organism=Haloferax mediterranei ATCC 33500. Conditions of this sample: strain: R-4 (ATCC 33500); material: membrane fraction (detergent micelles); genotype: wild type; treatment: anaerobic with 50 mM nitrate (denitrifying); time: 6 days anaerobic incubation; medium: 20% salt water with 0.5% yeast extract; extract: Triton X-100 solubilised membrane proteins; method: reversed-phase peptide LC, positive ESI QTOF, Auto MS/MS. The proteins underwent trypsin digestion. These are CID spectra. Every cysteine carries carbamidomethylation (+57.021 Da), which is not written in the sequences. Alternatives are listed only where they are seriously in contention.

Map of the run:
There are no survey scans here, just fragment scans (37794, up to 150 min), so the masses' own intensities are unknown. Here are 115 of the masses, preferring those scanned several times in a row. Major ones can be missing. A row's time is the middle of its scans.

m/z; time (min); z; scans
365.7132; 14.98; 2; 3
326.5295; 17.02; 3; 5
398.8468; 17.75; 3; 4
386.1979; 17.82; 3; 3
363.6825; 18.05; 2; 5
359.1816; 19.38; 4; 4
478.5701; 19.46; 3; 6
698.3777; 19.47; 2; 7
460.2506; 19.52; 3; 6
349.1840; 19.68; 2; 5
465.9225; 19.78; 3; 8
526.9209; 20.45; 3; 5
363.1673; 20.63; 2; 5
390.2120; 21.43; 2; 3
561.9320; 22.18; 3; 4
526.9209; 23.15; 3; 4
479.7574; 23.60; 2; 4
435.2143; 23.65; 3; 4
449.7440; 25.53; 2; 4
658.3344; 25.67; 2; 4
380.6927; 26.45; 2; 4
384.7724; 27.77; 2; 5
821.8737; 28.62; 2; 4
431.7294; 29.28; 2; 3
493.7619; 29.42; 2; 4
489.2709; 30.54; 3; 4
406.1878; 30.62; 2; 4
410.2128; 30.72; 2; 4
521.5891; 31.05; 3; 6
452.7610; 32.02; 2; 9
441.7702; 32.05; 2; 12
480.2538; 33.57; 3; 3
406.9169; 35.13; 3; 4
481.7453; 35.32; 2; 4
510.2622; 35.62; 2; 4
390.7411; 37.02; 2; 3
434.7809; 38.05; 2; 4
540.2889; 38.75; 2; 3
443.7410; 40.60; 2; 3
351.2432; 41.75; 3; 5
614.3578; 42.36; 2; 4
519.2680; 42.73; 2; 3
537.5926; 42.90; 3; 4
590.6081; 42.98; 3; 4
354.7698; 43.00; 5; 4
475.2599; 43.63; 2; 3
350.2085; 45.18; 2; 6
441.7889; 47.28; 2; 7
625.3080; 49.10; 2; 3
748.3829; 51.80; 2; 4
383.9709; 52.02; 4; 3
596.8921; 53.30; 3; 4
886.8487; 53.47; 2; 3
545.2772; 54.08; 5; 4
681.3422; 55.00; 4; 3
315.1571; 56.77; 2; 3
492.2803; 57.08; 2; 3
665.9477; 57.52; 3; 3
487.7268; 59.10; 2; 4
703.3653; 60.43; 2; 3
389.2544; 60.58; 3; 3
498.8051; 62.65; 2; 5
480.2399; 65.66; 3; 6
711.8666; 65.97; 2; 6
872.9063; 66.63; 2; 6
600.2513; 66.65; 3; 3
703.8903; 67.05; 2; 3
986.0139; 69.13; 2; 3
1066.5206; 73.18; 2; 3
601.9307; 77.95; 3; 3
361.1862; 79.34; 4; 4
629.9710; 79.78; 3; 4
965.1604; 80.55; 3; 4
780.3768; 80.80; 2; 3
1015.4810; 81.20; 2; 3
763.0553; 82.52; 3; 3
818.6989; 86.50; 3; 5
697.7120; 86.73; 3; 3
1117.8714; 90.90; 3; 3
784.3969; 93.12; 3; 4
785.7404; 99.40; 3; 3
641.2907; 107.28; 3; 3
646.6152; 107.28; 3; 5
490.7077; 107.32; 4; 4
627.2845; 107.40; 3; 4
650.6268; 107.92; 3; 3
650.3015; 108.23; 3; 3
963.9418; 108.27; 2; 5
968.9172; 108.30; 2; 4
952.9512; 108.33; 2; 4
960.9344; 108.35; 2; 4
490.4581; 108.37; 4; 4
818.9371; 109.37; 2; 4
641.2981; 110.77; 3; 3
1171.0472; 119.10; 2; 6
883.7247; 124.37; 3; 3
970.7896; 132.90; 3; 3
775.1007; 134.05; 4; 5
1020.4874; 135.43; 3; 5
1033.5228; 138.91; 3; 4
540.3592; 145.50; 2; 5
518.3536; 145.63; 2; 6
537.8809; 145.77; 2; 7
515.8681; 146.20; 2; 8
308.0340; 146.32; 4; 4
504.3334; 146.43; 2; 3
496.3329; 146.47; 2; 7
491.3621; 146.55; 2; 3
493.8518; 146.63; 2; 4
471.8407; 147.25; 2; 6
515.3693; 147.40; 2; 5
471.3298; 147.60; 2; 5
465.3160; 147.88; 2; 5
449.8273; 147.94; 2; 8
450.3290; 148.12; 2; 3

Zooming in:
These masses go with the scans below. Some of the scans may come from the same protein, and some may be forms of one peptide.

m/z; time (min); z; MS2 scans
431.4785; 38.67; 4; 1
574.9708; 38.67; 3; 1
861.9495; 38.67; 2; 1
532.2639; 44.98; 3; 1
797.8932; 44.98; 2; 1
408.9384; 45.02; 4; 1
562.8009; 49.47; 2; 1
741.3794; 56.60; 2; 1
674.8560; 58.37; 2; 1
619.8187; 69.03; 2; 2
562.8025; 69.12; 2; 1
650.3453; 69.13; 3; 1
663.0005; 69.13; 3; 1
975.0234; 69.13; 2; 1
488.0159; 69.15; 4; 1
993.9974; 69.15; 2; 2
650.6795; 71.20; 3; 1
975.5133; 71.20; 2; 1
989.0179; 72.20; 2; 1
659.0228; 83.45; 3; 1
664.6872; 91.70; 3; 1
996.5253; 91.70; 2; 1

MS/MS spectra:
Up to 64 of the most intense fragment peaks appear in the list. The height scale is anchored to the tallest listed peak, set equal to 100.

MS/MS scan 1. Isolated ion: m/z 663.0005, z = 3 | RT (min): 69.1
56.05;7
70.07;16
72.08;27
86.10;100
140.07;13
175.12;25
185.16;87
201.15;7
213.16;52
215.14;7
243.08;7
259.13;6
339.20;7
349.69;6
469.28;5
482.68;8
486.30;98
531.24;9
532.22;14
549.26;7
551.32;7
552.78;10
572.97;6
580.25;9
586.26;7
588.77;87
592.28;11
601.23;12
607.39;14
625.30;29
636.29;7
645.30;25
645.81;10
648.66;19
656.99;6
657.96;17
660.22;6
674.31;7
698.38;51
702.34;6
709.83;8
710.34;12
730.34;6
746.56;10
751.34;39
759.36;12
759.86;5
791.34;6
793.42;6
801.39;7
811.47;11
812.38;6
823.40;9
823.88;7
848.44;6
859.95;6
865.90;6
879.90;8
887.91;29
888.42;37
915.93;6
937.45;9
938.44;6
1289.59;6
Sequences that fit:
  IVEQVAANPTDIPDPITR with a calcium ion in place of two protons (+37.947 Da) (unlocalised) - 90%
Protein: Copper-containing nitrite reductase (aniA, I3R6L2)
Fragment assignments: 72.08 -> immonium V; 86.10 -> immonium L/I; 175.12 -> y1; 185.16 -> a2; 213.16 -> b2; 215.14 -> int(IT); 349.69 -> y6++; 469.28 -> y4-NH3; 486.30 -> y4; 551.32 -> b5-H2O; 592.28 -> y16+++; 656.99 -> p-H2O+++; 674.31 -> y12++; 698.38 -> y6; 709.83 -> y13++; 710.34 -> y13++ iso1; 759.36 -> y14++; 811.47 -> y7; 823.40 -> y15++; 887.91 -> y16++; 888.42 -> y16++ iso1; 937.45 -> y17++; 1289.59 -> b12

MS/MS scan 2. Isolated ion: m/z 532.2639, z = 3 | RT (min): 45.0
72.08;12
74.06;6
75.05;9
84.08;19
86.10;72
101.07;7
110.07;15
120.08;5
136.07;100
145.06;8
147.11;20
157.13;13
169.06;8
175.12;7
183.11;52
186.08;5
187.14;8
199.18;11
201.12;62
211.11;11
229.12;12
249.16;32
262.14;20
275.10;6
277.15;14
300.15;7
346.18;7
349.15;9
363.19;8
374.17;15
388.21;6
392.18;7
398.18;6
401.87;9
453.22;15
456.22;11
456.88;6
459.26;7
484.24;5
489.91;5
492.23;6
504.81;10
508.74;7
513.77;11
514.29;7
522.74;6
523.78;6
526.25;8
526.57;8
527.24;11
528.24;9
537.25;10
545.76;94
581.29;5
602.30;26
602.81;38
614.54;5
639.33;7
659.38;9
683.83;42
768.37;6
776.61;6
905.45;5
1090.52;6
Sequences that fit:
  EVYIGQHELYTDK - 99%
Protein: Copper-containing nitrite reductase (aniA, I3R6L2)
Fragment assignments: 72.08 -> immonium V; 74.06 -> y1++; 84.08 -> immonium K-NH3; 86.10 -> immonium L/I; 101.07 -> immonium Q; 110.07 -> immonium H; 136.07 -> immonium Y; 147.11 -> y1; 201.12 -> a2; 211.11 -> b2-H2O; 229.12 -> b2; 249.16 -> int(YI-CO); 262.14 -> y2; 277.15 -> int(YI); 363.19 -> y3; 374.17 -> b3-H2O; 392.18 -> b3; 401.87 -> y10+++; 453.22 -> y7++; 456.22 -> y11+++; 508.74 -> y8-NH3++; 526.25 -> y4; 537.25 -> y9-NH3++; 545.76 -> y9++; 602.30 -> y10++; 602.81 -> y10++ iso1; 639.33 -> y5; 683.83 -> y11++; 768.37 -> y6; 905.45 -> y7; 1090.52 -> y9

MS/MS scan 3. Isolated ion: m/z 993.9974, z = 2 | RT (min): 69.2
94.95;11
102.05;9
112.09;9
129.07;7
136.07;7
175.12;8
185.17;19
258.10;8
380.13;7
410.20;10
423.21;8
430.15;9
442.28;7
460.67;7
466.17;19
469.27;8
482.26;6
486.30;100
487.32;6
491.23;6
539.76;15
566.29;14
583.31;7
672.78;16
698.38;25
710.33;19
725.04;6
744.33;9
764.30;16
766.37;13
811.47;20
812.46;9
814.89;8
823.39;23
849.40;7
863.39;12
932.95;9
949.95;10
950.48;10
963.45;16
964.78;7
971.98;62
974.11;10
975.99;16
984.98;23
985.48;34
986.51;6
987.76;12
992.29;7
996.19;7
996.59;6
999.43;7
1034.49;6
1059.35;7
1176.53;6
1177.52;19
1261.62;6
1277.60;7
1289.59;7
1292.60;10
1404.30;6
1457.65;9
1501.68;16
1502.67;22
Sequences that fit: no reliable match

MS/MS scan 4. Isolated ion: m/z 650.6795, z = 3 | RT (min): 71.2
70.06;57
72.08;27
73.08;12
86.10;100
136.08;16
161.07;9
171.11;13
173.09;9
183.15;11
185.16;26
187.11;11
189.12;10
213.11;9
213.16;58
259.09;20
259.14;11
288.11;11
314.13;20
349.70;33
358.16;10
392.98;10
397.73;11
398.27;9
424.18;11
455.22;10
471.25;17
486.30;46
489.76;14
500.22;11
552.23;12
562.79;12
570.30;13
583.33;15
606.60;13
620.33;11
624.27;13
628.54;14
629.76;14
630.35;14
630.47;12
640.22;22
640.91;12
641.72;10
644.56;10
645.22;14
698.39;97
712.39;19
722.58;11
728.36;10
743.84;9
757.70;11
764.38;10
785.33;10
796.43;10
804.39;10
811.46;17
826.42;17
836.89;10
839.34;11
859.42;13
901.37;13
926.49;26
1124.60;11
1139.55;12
Against scan 1, this peptide measures about 36.96 Da lighter. The peaks in common include scan 1's b2, y4, y6, y6++ and y7.
Sequences that fit:
  IVEQ[Deamidated]VAANPTDIPDPITR - 95%
Protein: Copper-containing nitrite reductase (aniA, I3R6L2)
Fragment assignments: 70.06 -> immonium P; 72.08 -> immonium V; 86.10 -> immonium L/I; 171.11 -> int(VA); 185.16 -> a2; 213.16 -> b2; 259.09 -> int(EQ[Deamidated]); 259.14 -> y2-NH3; 314.13 -> int(PTD); 349.70 -> y6++; 358.16 -> int(VEQ[Deamidated]); 397.73 -> y7-NH3++; 471.25 -> b4; 486.30 -> y4; 562.79 -> y10++; 570.30 -> b5; 698.39 -> y6; 712.39 -> b7; 811.46 -> y7; 826.42 -> b8; 926.49 -> y8; 1124.60 -> y10; 1139.55 -> b11

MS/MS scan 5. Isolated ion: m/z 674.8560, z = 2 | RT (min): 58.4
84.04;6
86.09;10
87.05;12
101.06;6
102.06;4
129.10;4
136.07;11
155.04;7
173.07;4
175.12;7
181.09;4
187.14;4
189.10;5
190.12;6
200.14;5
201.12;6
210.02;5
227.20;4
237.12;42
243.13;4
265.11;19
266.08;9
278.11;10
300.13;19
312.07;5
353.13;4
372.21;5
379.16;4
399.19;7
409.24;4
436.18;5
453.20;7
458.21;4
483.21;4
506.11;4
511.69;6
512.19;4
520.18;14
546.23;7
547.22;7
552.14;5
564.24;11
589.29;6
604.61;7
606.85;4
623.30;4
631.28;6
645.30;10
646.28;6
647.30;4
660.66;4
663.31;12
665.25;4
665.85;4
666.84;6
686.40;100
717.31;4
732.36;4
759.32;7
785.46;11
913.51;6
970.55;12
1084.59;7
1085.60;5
Sequences that fit:
  TYNGQVPGPFIR - 99%
Protein: Copper-containing nitrite reductase (aniA, I3R6L2)
Fragment assignments: 84.04 -> immonium Q-NH3; 86.09 -> immonium L/I; 87.05 -> immonium N; 136.07 -> immonium Y; 175.12 -> y1; 237.12 -> a2; 265.11 -> b2; 278.11 -> int(YN); 300.13 -> int(NGQ); 379.16 -> b3; 399.19 -> int(NGQV); 436.18 -> b4; 546.23 -> b5-H2O; 547.22 -> b5-NH3; 564.24 -> b5; 645.30 -> b6-H2O; 646.28 -> b6-NH3; 663.31 -> b6; 665.85 -> p-H2O++; 686.40 -> y6; 785.46 -> y7; 913.51 -> y8; 970.55 -> y9; 1084.59 -> y10

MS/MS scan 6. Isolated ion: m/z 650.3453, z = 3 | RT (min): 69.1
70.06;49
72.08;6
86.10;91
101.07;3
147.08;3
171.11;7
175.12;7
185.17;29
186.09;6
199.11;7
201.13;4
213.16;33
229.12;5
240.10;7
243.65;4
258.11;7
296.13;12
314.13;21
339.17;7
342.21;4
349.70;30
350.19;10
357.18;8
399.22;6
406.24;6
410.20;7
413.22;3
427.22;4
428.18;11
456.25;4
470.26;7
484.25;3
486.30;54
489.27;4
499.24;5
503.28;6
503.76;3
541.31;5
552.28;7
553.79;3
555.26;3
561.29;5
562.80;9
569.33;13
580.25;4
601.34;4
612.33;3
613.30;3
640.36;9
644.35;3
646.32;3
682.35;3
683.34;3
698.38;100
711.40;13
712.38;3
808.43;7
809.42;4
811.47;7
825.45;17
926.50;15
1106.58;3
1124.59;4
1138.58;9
Compared with scan 4, the neutral mass is about 1.00 Da lighter. The peaks in common include scan 4's b2, y4, y6, y6++, y7, y8, y10 and y10++.
Sequences that fit:
  IVEQVAANPTDIPDPITR - 90%
Protein: Copper-containing nitrite reductase (aniA, I3R6L2)
Fragment assignments: 70.06 -> immonium P; 72.08 -> immonium V; 86.10 -> immonium L/I; 101.07 -> immonium Q; 171.11 -> int(VA); 175.12 -> y1; 185.17 -> a2; 186.09 -> int(AN); 199.11 -> int(PT); 201.13 -> int(VE-CO); 213.16 -> b2; 229.12 -> int(VE); 240.10 -> int(EQ-H2O); 243.65 -> y4++; 258.11 -> int(EQ); 296.13 -> int(PTD-H2O); 314.13 -> int(PTD); 339.17 -> int(VEQ-H2O); 342.21 -> b3; 349.70 -> y6++; 357.18 -> int(VEQ); 406.24 -> y7++; 427.22 -> int(PTDI); 428.18 -> int(NPTD); 470.26 -> b4; 486.30 -> y4; 562.80 -> y10++; 569.33 -> b5; 601.34 -> y5; 640.36 -> b6; 644.35 -> p-H2O+++; 682.35 -> y13-NH3++; 698.38 -> y6; 711.40 -> b7; 808.43 -> b8-NH3; 811.47 -> y7; 825.45 -> b8; 926.50 -> y8; 1106.58 -> y10-H2O; 1124.59 -> y10; 1138.58 -> b11

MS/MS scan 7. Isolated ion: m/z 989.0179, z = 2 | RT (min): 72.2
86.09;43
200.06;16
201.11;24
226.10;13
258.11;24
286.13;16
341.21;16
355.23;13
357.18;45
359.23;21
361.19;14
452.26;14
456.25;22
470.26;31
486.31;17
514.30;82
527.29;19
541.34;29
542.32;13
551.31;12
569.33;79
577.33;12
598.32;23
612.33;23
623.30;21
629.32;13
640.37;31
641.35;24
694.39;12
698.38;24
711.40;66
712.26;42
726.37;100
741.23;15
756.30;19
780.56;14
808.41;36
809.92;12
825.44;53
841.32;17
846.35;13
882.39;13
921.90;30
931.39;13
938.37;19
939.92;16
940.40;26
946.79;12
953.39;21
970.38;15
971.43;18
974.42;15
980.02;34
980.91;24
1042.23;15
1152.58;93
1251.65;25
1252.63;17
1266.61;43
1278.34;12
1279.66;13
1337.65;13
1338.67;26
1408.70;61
Sequences that fit:
  IVEQVAANPTDIPDPIT[Formyl]R - 35%
Protein: Copper-containing nitrite reductase (aniA, I3R6L2), if the peptide is right
Fragment assignments: 86.09 -> immonium L/I; 258.11 -> int(EQ); 470.26 -> b4; 514.30 -> y4; 551.31 -> b5-H2O; 569.33 -> b5; 629.32 -> y5; 640.37 -> b6; 694.39 -> b7-NH3; 711.40 -> b7; 726.37 -> y6; 808.41 -> b8-NH3; 809.92 -> y15-NH3++; 825.44 -> b8; 980.02 -> p-H2O++; 1152.58 -> y10; 1251.65 -> b12; 1266.61 -> y11; 1337.65 -> y12; 1408.70 -> y13

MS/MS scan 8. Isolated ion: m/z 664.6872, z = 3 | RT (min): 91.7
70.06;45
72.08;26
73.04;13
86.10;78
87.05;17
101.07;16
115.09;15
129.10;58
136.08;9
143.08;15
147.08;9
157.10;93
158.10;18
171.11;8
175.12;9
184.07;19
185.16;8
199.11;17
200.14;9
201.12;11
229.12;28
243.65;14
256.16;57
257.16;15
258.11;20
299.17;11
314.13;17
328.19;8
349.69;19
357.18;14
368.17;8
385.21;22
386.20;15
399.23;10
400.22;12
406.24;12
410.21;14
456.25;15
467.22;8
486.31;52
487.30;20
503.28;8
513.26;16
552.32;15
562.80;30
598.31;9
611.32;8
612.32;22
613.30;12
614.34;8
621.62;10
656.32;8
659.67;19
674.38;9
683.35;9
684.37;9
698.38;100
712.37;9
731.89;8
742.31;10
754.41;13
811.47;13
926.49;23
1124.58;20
Relative to scan 6, the neutral mass is about 43.03 Da heavier. Recurring here: that scan's y4, y6, y6++, y7, y7++, y8, y10 and y10++.
Sequences that fit:
  [Carbamyl]-IVEQVAANPTDIPDPITR - 90%
Protein: Copper-containing nitrite reductase (aniA, I3R6L2)
Fragment assignments: 70.06 -> immonium P; 72.08 -> immonium V; 86.10 -> immonium L/I; 87.05 -> immonium N; 101.07 -> immonium Q; 129.10 -> a1; 157.10 -> b1; 171.11 -> int(VA); 175.12 -> y1; 199.11 -> int(PT); 201.12 -> int(VE-CO); 229.12 -> int(VE); 256.16 -> b2; 258.11 -> int(EQ); 299.17 -> int(QVA); 314.13 -> int(PTD); 349.69 -> y6++; 357.18 -> int(VEQ); 385.21 -> b3; 406.24 -> y7++; 456.25 -> int(VEQV); 486.31 -> y4; 513.26 -> b4; 562.80 -> y10++; 698.38 -> y6; 731.89 -> y14-NH3++; 754.41 -> b7; 811.47 -> y7; 926.49 -> y8; 1124.58 -> y10

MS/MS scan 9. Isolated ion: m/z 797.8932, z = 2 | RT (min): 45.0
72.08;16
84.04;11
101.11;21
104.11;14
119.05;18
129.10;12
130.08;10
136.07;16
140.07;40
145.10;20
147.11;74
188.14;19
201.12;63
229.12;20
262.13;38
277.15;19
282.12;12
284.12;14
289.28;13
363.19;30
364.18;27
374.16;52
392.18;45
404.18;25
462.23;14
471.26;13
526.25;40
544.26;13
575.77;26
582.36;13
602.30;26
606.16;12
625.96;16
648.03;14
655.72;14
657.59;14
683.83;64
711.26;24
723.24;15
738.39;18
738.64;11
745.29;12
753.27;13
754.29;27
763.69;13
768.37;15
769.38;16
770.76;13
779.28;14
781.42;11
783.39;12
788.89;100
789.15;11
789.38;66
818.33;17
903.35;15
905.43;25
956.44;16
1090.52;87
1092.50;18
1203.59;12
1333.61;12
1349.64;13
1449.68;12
The same neutral mass as scan 2, at another charge and at about the same time. Recurring here: scan 2's y1, y2, y3, y4, y6, y9, y10++ and y11++.
Sequences that fit:
  EVYIGQHELYTDK - 99%
Protein: Copper-containing nitrite reductase (aniA, I3R6L2)
Fragment assignments: 72.08 -> immonium V; 84.04 -> immonium E-H2O; 101.11 -> immonium K; 129.10 -> y1-H2O; 130.08 -> y1-NH3; 136.07 -> immonium Y; 147.11 -> y1; 201.12 -> a2; 229.12 -> b2; 262.13 -> y2; 277.15 -> int(YI); 363.19 -> y3; 364.18 -> a3; 374.16 -> b3-H2O; 392.18 -> b3; 462.23 -> int(YIGQ); 526.25 -> y4; 544.26 -> b5-H2O; 602.30 -> y10++; 683.83 -> y11++; 768.37 -> y6; 789.38 -> p-NH3++; 905.43 -> y7; 956.44 -> b8; 1090.52 -> y9; 1203.59 -> y10; 1333.61 -> b11; 1349.64 -> y11-NH3

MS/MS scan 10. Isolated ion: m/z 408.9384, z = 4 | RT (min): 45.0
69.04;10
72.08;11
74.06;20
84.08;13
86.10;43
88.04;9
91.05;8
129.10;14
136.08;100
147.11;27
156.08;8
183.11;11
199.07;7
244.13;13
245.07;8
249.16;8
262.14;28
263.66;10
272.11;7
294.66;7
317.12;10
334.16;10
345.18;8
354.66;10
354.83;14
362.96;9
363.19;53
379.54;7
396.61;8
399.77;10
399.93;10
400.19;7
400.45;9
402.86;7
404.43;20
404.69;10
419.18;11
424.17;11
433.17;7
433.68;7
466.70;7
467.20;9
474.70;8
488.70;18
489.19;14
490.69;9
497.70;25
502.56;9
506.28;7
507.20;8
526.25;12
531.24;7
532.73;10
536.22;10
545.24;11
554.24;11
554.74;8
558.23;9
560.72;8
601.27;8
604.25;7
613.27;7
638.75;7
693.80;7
Relative to scan 9, this peptide measures about 37.95 Da heavier. The peaks in common include that scan's y1, y2, y3 and y4.
Sequences that fit:
  EVYIGQHELYTDK with a potassium ion in place of a proton (+37.956 Da) (unlocalised) - 90%
Protein: Copper-containing nitrite reductase (aniA, I3R6L2)
Fragment assignments: 72.08 -> immonium V; 74.06 -> y1++; 84.08 -> immonium K-NH3; 86.10 -> immonium L/I; 129.10 -> y1-H2O; 136.08 -> immonium Y; 147.11 -> y1; 244.13 -> y2-H2O; 262.14 -> y2; 345.18 -> y3-H2O; 363.19 -> y3; 404.43 -> p-H2O++++; 404.69 -> p-NH3++++; 488.70 -> b8-H2O++; 489.19 -> b8-NH3++; 497.70 -> b8++; 526.25 -> y4; 536.22 -> y8++; 545.24 -> b9-H2O++; 554.24 -> b9++; 693.80 -> y11-H2O++

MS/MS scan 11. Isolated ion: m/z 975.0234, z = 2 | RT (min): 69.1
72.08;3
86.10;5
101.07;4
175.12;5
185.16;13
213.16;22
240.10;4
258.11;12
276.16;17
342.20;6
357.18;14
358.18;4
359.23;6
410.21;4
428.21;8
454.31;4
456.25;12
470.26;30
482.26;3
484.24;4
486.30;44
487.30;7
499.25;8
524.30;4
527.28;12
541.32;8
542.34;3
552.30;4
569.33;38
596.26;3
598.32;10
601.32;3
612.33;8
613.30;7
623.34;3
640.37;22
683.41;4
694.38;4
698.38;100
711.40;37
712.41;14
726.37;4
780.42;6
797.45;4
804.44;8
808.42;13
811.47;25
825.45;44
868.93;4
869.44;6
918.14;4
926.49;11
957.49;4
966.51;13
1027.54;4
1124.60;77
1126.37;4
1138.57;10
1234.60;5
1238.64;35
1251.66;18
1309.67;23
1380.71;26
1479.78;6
The same neutral mass as scan 6, in a different charge state and at about the same time. Recurring here: that scan's b11, y1, y4, y5, y6, y7, y8 and y10.
Sequences that fit:
  IVEQVAANPTDIPDPITR - 99%
Protein: Copper-containing nitrite reductase (aniA, I3R6L2)
Fragment assignments: 72.08 -> immonium V; 86.10 -> immonium L/I; 101.07 -> immonium Q; 175.12 -> y1; 185.16 -> a2; 213.16 -> b2; 240.10 -> int(EQ-H2O); 258.11 -> int(EQ); 276.16 -> y2; 342.20 -> b3; 428.21 -> int(EQVA); 470.26 -> b4; 486.30 -> y4; 552.30 -> b5-NH3; 569.33 -> b5; 601.32 -> y5; 623.34 -> b6-NH3; 640.37 -> b6; 683.41 -> a7; 694.38 -> b7-NH3; 698.38 -> y6; 711.40 -> b7; 797.45 -> a8; 808.42 -> b8-NH3; 811.47 -> y7; 825.45 -> b8; 868.93 -> y16++; 869.44 -> y16++ iso1; 926.49 -> y8; 966.51 -> p-NH3++; 1027.54 -> y9; 1124.60 -> y10; 1138.57 -> b11; 1238.64 -> y11; 1251.66 -> b12; 1309.67 -> y12; 1380.71 -> y13; 1479.78 -> y14

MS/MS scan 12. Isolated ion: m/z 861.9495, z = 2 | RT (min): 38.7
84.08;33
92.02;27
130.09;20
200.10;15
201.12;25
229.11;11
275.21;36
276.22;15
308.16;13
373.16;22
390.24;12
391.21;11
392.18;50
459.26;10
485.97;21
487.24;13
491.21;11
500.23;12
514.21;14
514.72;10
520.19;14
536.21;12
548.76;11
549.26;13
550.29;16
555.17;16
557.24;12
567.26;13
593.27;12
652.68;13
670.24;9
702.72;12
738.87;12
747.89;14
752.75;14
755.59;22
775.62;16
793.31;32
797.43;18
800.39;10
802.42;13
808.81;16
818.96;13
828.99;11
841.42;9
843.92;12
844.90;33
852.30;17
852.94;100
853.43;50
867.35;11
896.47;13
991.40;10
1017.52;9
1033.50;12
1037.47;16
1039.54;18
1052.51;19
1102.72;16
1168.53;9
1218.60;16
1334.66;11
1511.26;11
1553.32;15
Sequences that fit:
  EVYIGQHELYTDKK - 90%
Protein: Copper-containing nitrite reductase (aniA, I3R6L2)
Fragment assignments: 84.08 -> immonium K-NH3; 130.09 -> y1-NH3; 201.12 -> a2; 275.21 -> y2; 390.24 -> y3; 392.18 -> b3; 797.43 -> y13++; 852.94 -> p-H2O++; 853.43 -> p-NH3++; 896.47 -> y7; 1052.51 -> b9-NH3

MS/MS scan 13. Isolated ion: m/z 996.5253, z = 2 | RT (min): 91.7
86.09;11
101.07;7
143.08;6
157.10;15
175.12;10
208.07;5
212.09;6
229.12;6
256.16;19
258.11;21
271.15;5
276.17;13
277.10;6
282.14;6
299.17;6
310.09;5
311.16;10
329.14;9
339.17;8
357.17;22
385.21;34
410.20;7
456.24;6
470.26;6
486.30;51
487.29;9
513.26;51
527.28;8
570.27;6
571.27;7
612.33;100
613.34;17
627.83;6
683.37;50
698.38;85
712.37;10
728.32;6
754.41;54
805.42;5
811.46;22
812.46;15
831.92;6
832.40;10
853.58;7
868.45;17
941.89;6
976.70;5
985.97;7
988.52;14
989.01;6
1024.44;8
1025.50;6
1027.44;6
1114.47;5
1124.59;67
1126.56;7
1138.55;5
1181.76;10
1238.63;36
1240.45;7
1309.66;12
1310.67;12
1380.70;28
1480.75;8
Same neutral mass as scan 8, at another charge and at about the same time. Recurring here: that scan's b3, b4, b7, y1, y4, y6, y7 and y10.
Sequences that fit:
  [Carbamyl]-IVEQVAANPTDIPDPITR - 90%
Protein: Copper-containing nitrite reductase (aniA, I3R6L2)
Fragment assignments: 101.07 -> immonium Q; 143.08 -> int(AA); 157.10 -> b1; 175.12 -> y1; 229.12 -> int(VE); 256.16 -> b2; 258.11 -> int(EQ); 276.17 -> y2; 299.17 -> int(QVA); 339.17 -> int(VEQ-H2O); 357.17 -> int(VEQ); 385.21 -> b3; 456.24 -> int(VEQV); 486.30 -> y4; 513.26 -> b4; 612.33 -> b5; 683.37 -> b6; 698.38 -> y6; 754.41 -> b7; 811.46 -> y7; 868.45 -> b8; 1124.59 -> y10; 1238.63 -> y11; 1309.66 -> y12; 1310.67 -> y12 iso1; 1380.70 -> y13

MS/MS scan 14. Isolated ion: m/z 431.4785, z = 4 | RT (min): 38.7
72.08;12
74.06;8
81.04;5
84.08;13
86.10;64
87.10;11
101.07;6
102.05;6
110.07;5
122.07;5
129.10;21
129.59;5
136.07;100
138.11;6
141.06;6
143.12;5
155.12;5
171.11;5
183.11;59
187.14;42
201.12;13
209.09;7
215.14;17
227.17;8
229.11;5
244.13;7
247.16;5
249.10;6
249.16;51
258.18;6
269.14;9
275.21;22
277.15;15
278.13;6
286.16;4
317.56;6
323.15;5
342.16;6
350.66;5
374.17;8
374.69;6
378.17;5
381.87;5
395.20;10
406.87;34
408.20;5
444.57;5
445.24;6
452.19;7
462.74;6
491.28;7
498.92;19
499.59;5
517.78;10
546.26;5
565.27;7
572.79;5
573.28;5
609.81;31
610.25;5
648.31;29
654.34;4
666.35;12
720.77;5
Against scan 2, this peptide measures about 128.12 Da heavier. The peaks in common include that scan's y1++. Shifted by that mass, divided by the ion's charge: that scan's y9++ to 609.81 (y10++ here), y10++ to 666.35 (y11++ here), y11+++ to 498.92 (y12+++ here).
Sequences that fit:
  EVYIGQHELYTDKK - 90%
Protein: Copper-containing nitrite reductase (aniA, I3R6L2)
Fragment assignments: 72.08 -> immonium V; 74.06 -> y1++; 84.08 -> immonium K-NH3; 86.10 -> immonium L/I; 87.10 -> immonium L/I iso1; 101.07 -> immonium Q; 110.07 -> immonium H; 129.10 -> y1-H2O; 129.59 -> y2-NH3++; 136.07 -> immonium Y; 138.11 -> y2++; 244.13 -> int(DK); 249.16 -> int(YI-CO); 258.18 -> y2-NH3; 275.21 -> y2; 277.15 -> int(YI); 374.17 -> b3-H2O; 406.87 -> y10+++; 444.57 -> y11+++; 452.19 -> int(GQHE); 491.28 -> y4; 498.92 -> y12+++; 572.79 -> y9-NH3++; 609.81 -> y10++; 654.34 -> y5; 666.35 -> y11++

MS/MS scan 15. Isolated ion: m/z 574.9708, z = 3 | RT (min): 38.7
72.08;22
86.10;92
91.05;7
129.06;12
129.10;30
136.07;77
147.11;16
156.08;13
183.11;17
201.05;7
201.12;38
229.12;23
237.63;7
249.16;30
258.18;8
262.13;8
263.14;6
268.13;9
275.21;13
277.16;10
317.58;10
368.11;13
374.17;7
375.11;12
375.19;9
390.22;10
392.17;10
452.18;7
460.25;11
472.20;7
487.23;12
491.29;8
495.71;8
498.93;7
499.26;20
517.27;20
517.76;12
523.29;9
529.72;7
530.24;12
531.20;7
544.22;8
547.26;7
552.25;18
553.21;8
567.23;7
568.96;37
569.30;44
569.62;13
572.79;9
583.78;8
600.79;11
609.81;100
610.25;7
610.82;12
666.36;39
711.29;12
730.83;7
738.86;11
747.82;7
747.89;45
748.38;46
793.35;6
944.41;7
The same neutral mass as scan 14, in a different charge state and at about the same time. The peaks in common include that scan's y2, y4, y10++, y11++ and y12+++.
Sequences that fit:
  EVYIGQHELYTDKK - 90%
Protein: Copper-containing nitrite reductase (aniA, I3R6L2)
Fragment assignments: 72.08 -> immonium V; 86.10 -> immonium L/I; 129.10 -> y1-H2O; 136.07 -> immonium Y; 147.11 -> y1; 201.12 -> a2; 229.12 -> b2; 237.63 -> y4-NH3++; 258.18 -> y2-NH3; 263.14 -> int(VY); 275.21 -> y2; 277.16 -> int(YI); 374.17 -> b3-H2O; 392.17 -> b3; 491.29 -> y4; 498.93 -> y12+++; 517.27 -> y8++; 568.96 -> p-H2O+++; 569.30 -> p-NH3+++; 572.79 -> y9-NH3++; 609.81 -> y10++; 666.36 -> y11++; 738.86 -> y12-H2O++; 747.89 -> y12++

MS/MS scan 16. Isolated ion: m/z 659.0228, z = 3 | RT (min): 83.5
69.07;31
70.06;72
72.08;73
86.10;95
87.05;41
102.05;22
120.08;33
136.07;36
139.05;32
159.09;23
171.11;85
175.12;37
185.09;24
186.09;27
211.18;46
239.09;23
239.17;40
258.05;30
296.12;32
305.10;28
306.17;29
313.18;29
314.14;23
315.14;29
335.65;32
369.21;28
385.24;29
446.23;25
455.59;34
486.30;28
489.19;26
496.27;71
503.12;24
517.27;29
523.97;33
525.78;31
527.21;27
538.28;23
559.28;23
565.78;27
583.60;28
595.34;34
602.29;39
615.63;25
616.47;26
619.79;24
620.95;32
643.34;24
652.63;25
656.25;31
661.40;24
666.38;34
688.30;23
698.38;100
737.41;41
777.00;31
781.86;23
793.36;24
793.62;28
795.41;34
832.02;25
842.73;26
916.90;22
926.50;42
Against scan 11, this peptide measures about 26.01 Da heavier. Shared peaks include scan 11's y1, y4, y6 and y8. Moved by the same mass: scan 11's b2 to 239.17, b4 to 496.27, b5 to 595.34, b6 to 666.38, b7 to 737.41.
Sequences that fit:
  [Delta:H(2)C(2)]-IVEQVAANPTDIPDPITR - 85%
Protein: Copper-containing nitrite reductase (aniA, I3R6L2)
Fragment assignments: 70.06 -> immonium P; 72.08 -> immonium V; 86.10 -> immonium L/I; 87.05 -> immonium N; 175.12 -> y1; 211.18 -> a2; 239.17 -> b2; 486.30 -> y4; 496.27 -> b4; 595.34 -> b5; 666.38 -> b6; 698.38 -> y6; 737.41 -> b7; 795.41 -> y15-H2O++; 926.50 -> y8

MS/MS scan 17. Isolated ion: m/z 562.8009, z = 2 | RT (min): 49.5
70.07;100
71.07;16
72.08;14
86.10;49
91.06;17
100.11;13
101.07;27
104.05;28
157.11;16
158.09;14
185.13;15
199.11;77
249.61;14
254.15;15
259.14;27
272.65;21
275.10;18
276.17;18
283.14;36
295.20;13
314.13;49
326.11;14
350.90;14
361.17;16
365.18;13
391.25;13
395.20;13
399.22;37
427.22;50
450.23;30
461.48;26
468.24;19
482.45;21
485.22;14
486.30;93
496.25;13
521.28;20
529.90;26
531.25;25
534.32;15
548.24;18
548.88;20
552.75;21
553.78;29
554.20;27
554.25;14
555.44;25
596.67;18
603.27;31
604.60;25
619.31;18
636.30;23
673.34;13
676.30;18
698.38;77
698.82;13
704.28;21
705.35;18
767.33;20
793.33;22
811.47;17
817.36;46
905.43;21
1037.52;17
Relative to scan 6, the neutral mass is about 824.43 Da lighter. Shared peaks include that scan's y4, y6 and y7.
Sequences that fit:
  PTDIPDPITR - 98%
Protein: Copper-containing nitrite reductase (aniA, I3R6L2)
Fragment assignments: 70.07 -> immonium P; 71.07 -> immonium P iso1; 86.10 -> immonium L/I; 199.11 -> b2; 259.14 -> y2-NH3; 276.17 -> y2; 314.13 -> b3; 399.22 -> a4; 427.22 -> b4; 486.30 -> y4; 698.38 -> y6; 811.47 -> y7

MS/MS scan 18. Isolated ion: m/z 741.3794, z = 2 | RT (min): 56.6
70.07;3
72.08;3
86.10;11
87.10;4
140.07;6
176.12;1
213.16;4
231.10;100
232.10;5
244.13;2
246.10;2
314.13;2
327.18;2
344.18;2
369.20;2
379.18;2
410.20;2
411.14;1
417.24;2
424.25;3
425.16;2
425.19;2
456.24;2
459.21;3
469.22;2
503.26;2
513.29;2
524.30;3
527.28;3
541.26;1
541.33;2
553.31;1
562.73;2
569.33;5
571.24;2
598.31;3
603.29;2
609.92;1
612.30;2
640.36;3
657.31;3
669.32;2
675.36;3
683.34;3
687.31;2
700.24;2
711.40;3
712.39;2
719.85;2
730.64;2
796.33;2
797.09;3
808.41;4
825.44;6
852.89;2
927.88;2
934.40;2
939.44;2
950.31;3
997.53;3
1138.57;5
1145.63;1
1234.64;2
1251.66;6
Relative to scan 6, this peptide measures about 467.27 Da lighter. Recurring here: that scan's b2, b5, b6, b7, b8 and b11. Moved by the same mass: scan 6's y10 to 657.31 (y6 here).
Sequences that fit:
  IVEQVAANPTDIPD - 99%
Protein: Copper-containing nitrite reductase (aniA, I3R6L2)
Fragment assignments: 72.08 -> immonium V; 86.10 -> immonium L/I; 213.16 -> b2; 231.10 -> y2; 344.18 -> y3; 456.24 -> int(VEQV); 459.21 -> y4; 541.33 -> a5; 569.33 -> b5; 640.36 -> b6; 657.31 -> y6; 711.40 -> b7; 808.41 -> b8-NH3; 825.44 -> b8; 1138.57 -> b11; 1234.64 -> b12-NH3; 1251.66 -> b12

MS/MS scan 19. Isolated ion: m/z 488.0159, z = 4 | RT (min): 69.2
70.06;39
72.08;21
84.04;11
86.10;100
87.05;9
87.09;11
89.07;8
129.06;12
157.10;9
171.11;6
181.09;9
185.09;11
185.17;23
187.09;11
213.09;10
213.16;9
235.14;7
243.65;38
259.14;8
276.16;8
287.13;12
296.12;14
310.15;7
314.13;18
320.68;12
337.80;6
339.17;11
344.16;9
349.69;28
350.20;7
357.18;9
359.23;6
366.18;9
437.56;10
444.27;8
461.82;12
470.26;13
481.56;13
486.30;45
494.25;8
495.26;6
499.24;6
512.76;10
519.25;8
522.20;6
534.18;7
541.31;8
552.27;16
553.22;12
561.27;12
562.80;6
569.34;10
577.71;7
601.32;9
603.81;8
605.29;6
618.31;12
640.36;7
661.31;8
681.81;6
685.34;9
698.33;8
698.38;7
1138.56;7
Same neutral mass as scan 11, at another charge and at about the same time. Shared peaks include that scan's b4, b5, b6, b11, y2, y4, y5 and y6.
Sequences that fit:
  IVEQVAANPTDIPDPITR - 99%
Protein: Copper-containing nitrite reductase (aniA, I3R6L2)
Fragment assignments: 70.06 -> immonium P; 72.08 -> immonium V; 86.10 -> immonium L/I; 185.09 -> int(PD-CO); 185.17 -> a2; 213.09 -> int(PD); 213.16 -> b2; 235.14 -> y4-NH3++; 243.65 -> y4++; 259.14 -> y2-NH3; 276.16 -> y2; 296.12 -> int(PTD-H2O); 314.13 -> int(PTD); 349.69 -> y6++; 357.18 -> int(VEQ); 470.26 -> b4; 486.30 -> y4; 562.80 -> y10++; 569.34 -> b5; 601.32 -> y5; 640.36 -> b6; 698.38 -> y6; 1138.56 -> b11

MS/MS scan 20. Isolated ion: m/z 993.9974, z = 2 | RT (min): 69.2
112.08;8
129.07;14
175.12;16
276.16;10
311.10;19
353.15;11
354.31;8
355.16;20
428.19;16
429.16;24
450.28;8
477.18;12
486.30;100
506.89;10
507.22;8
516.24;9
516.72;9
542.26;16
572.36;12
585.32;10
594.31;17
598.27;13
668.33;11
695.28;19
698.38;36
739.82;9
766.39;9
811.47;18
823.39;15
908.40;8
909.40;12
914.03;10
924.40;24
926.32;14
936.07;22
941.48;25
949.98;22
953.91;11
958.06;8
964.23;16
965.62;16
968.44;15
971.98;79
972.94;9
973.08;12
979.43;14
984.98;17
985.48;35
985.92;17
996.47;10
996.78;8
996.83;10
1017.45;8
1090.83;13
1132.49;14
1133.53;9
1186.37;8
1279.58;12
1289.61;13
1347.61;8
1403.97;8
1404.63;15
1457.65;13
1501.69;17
Sequences that fit:
  IVEQVAANPTDIPDPITR, carrying a calcium ion in place of two protons (+37.947 Da) at an undetermined site - 35%
Protein: Copper-containing nitrite reductase (aniA, I3R6L2), if the peptide is right
Fragment assignments: 276.16 -> y2; 486.30 -> y4; 698.38 -> y6; 811.47 -> y7; 823.39 -> y15++; 984.98 -> p-H2O++; 985.48 -> p-NH3++; 1289.61 -> b12; 1347.61 -> y12; 1501.69 -> b14

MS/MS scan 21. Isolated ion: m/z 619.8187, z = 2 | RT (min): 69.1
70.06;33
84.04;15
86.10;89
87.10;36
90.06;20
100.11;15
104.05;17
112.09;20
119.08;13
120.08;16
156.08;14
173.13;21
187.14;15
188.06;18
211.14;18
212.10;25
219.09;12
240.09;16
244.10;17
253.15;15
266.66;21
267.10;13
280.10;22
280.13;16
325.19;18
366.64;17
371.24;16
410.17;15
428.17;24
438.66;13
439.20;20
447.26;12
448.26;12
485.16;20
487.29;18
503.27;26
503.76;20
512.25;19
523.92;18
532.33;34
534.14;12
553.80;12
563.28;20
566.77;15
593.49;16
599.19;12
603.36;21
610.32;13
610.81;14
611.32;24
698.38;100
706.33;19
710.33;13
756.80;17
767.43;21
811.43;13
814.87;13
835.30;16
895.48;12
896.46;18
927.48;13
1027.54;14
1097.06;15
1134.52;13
Sequences that fit: not identified

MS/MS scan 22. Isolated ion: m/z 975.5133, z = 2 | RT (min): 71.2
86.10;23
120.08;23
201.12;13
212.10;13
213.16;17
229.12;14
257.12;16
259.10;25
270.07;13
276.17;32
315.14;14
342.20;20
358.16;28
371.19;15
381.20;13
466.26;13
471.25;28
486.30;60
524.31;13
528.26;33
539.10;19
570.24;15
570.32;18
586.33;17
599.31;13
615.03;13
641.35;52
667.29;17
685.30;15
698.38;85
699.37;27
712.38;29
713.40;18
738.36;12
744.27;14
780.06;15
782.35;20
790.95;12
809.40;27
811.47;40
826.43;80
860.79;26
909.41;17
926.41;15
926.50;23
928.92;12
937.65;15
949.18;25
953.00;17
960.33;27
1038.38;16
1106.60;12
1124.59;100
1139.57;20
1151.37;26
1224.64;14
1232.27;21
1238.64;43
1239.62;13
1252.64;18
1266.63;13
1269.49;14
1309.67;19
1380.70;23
Same neutral mass as scan 4, in a different charge state and at about the same time. The peaks in common include scan 4's b7, b8, b11, y4, y6, y7, y8 and y10.
Sequences that fit:
  IVEQ[Deamidated]VAANPTDIPDPITR - 99%
Protein: Copper-containing nitrite reductase (aniA, I3R6L2)
Fragment assignments: 86.10 -> immonium L/I; 201.12 -> int(VE-CO); 213.16 -> b2; 229.12 -> int(VE); 257.12 -> int(AAN); 276.17 -> y2; 342.20 -> b3; 358.16 -> int(VEQ[Deamidated]); 371.19 -> int(Q[Deamidated]VAA); 471.25 -> b4; 486.30 -> y4; 570.32 -> b5; 641.35 -> b6; 698.38 -> y6; 712.38 -> b7; 809.40 -> b8-NH3; 811.47 -> y7; 826.43 -> b8; 926.50 -> y8; 1106.60 -> y10-H2O; 1124.59 -> y10; 1139.57 -> b11; 1224.64 -> a12; 1238.64 -> y11; 1252.64 -> b12; 1309.67 -> y12; 1380.70 -> y13

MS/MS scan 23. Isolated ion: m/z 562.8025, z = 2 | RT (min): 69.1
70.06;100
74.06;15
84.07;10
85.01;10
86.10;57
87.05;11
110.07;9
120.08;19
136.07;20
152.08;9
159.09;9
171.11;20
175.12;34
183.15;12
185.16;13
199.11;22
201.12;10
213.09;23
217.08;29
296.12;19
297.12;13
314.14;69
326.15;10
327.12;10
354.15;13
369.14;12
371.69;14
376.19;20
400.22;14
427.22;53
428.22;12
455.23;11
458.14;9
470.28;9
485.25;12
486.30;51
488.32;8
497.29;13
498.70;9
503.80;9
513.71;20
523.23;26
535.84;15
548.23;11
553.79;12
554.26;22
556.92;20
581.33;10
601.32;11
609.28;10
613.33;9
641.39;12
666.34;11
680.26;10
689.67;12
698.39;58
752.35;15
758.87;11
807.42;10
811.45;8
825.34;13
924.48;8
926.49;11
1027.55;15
Same precursor as scan 17, but 20 min later. Recurring here: that scan's b2, b3, b4, y4, y6 and y7.
Sequences that fit:
  PTDIPDPITR - 99%
Protein: Copper-containing nitrite reductase (aniA, I3R6L2)
Fragment assignments: 70.06 -> immonium P; 74.06 -> immonium T; 86.10 -> immonium L/I; 171.11 -> a2; 175.12 -> y1; 199.11 -> b2; 213.09 -> int(PD); 217.08 -> int(TD); 296.12 -> b3-H2O; 314.14 -> b3; 427.22 -> b4; 486.30 -> y4; 553.79 -> p-H2O++; 601.32 -> y5; 698.39 -> y6; 811.45 -> y7; 926.49 -> y8; 1027.55 -> y9

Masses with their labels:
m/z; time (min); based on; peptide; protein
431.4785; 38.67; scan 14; EVYIGQHELYTDKK; aniA
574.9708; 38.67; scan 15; EVYIGQHELYTDKK; aniA
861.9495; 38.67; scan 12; EVYIGQHELYTDKK; aniA
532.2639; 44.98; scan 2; EVYIGQHELYTDK; aniA
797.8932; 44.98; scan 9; EVYIGQHELYTDK; aniA
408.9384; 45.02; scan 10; EVYIGQHELYTDK and a potassium ion in place of a proton (+37.956 Da), position not fixed by the fragments; aniA
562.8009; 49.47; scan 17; PTDIPDPITR; aniA
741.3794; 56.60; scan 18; IVEQVAANPTDIPD; aniA
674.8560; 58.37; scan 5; TYNGQVPGPFIR; aniA
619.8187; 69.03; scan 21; unassigned; -
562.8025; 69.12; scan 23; PTDIPDPITR; aniA
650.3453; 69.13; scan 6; IVEQVAANPTDIPDPITR; aniA
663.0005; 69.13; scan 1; IVEQVAANPTDIPDPITR with a calcium ion in place of two protons (+37.947 Da) (unlocalised); aniA
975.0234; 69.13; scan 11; IVEQVAANPTDIPDPITR; aniA
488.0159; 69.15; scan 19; IVEQVAANPTDIPDPITR; aniA
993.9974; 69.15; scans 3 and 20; IVEQVAANPTDIPDPITR with a calcium ion in place of two protons (+37.947 Da) (unlocalised) (only a guess); aniA, if the peptide is right
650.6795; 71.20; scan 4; IVEQ[Deamidated]VAANPTDIPDPITR; aniA
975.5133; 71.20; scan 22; IVEQ[Deamidated]VAANPTDIPDPITR; aniA
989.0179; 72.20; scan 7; IVEQVAANPTDIPDPIT[Formyl]R (only a guess); aniA, if the peptide is right
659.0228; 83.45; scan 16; [Delta:H(2)C(2)]-IVEQVAANPTDIPDPITR; aniA
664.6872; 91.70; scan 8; [Carbamyl]-IVEQVAANPTDIPDPITR; aniA
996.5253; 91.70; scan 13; [Carbamyl]-IVEQVAANPTDIPDPITR; aniA

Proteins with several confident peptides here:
- Scans 1, 2, 4, 5, 6, 8, 9, 10, 11, 12, 13, 14, 15, 16, 17, 18, 19, 22 and 23: 6 peptides of Copper-containing nitrite reductase (aniA, I3R6L2). These scans cover residues 51-68, 97-108 and 201-214 of its 359 residues. Scans 7 and 20 may belong here too.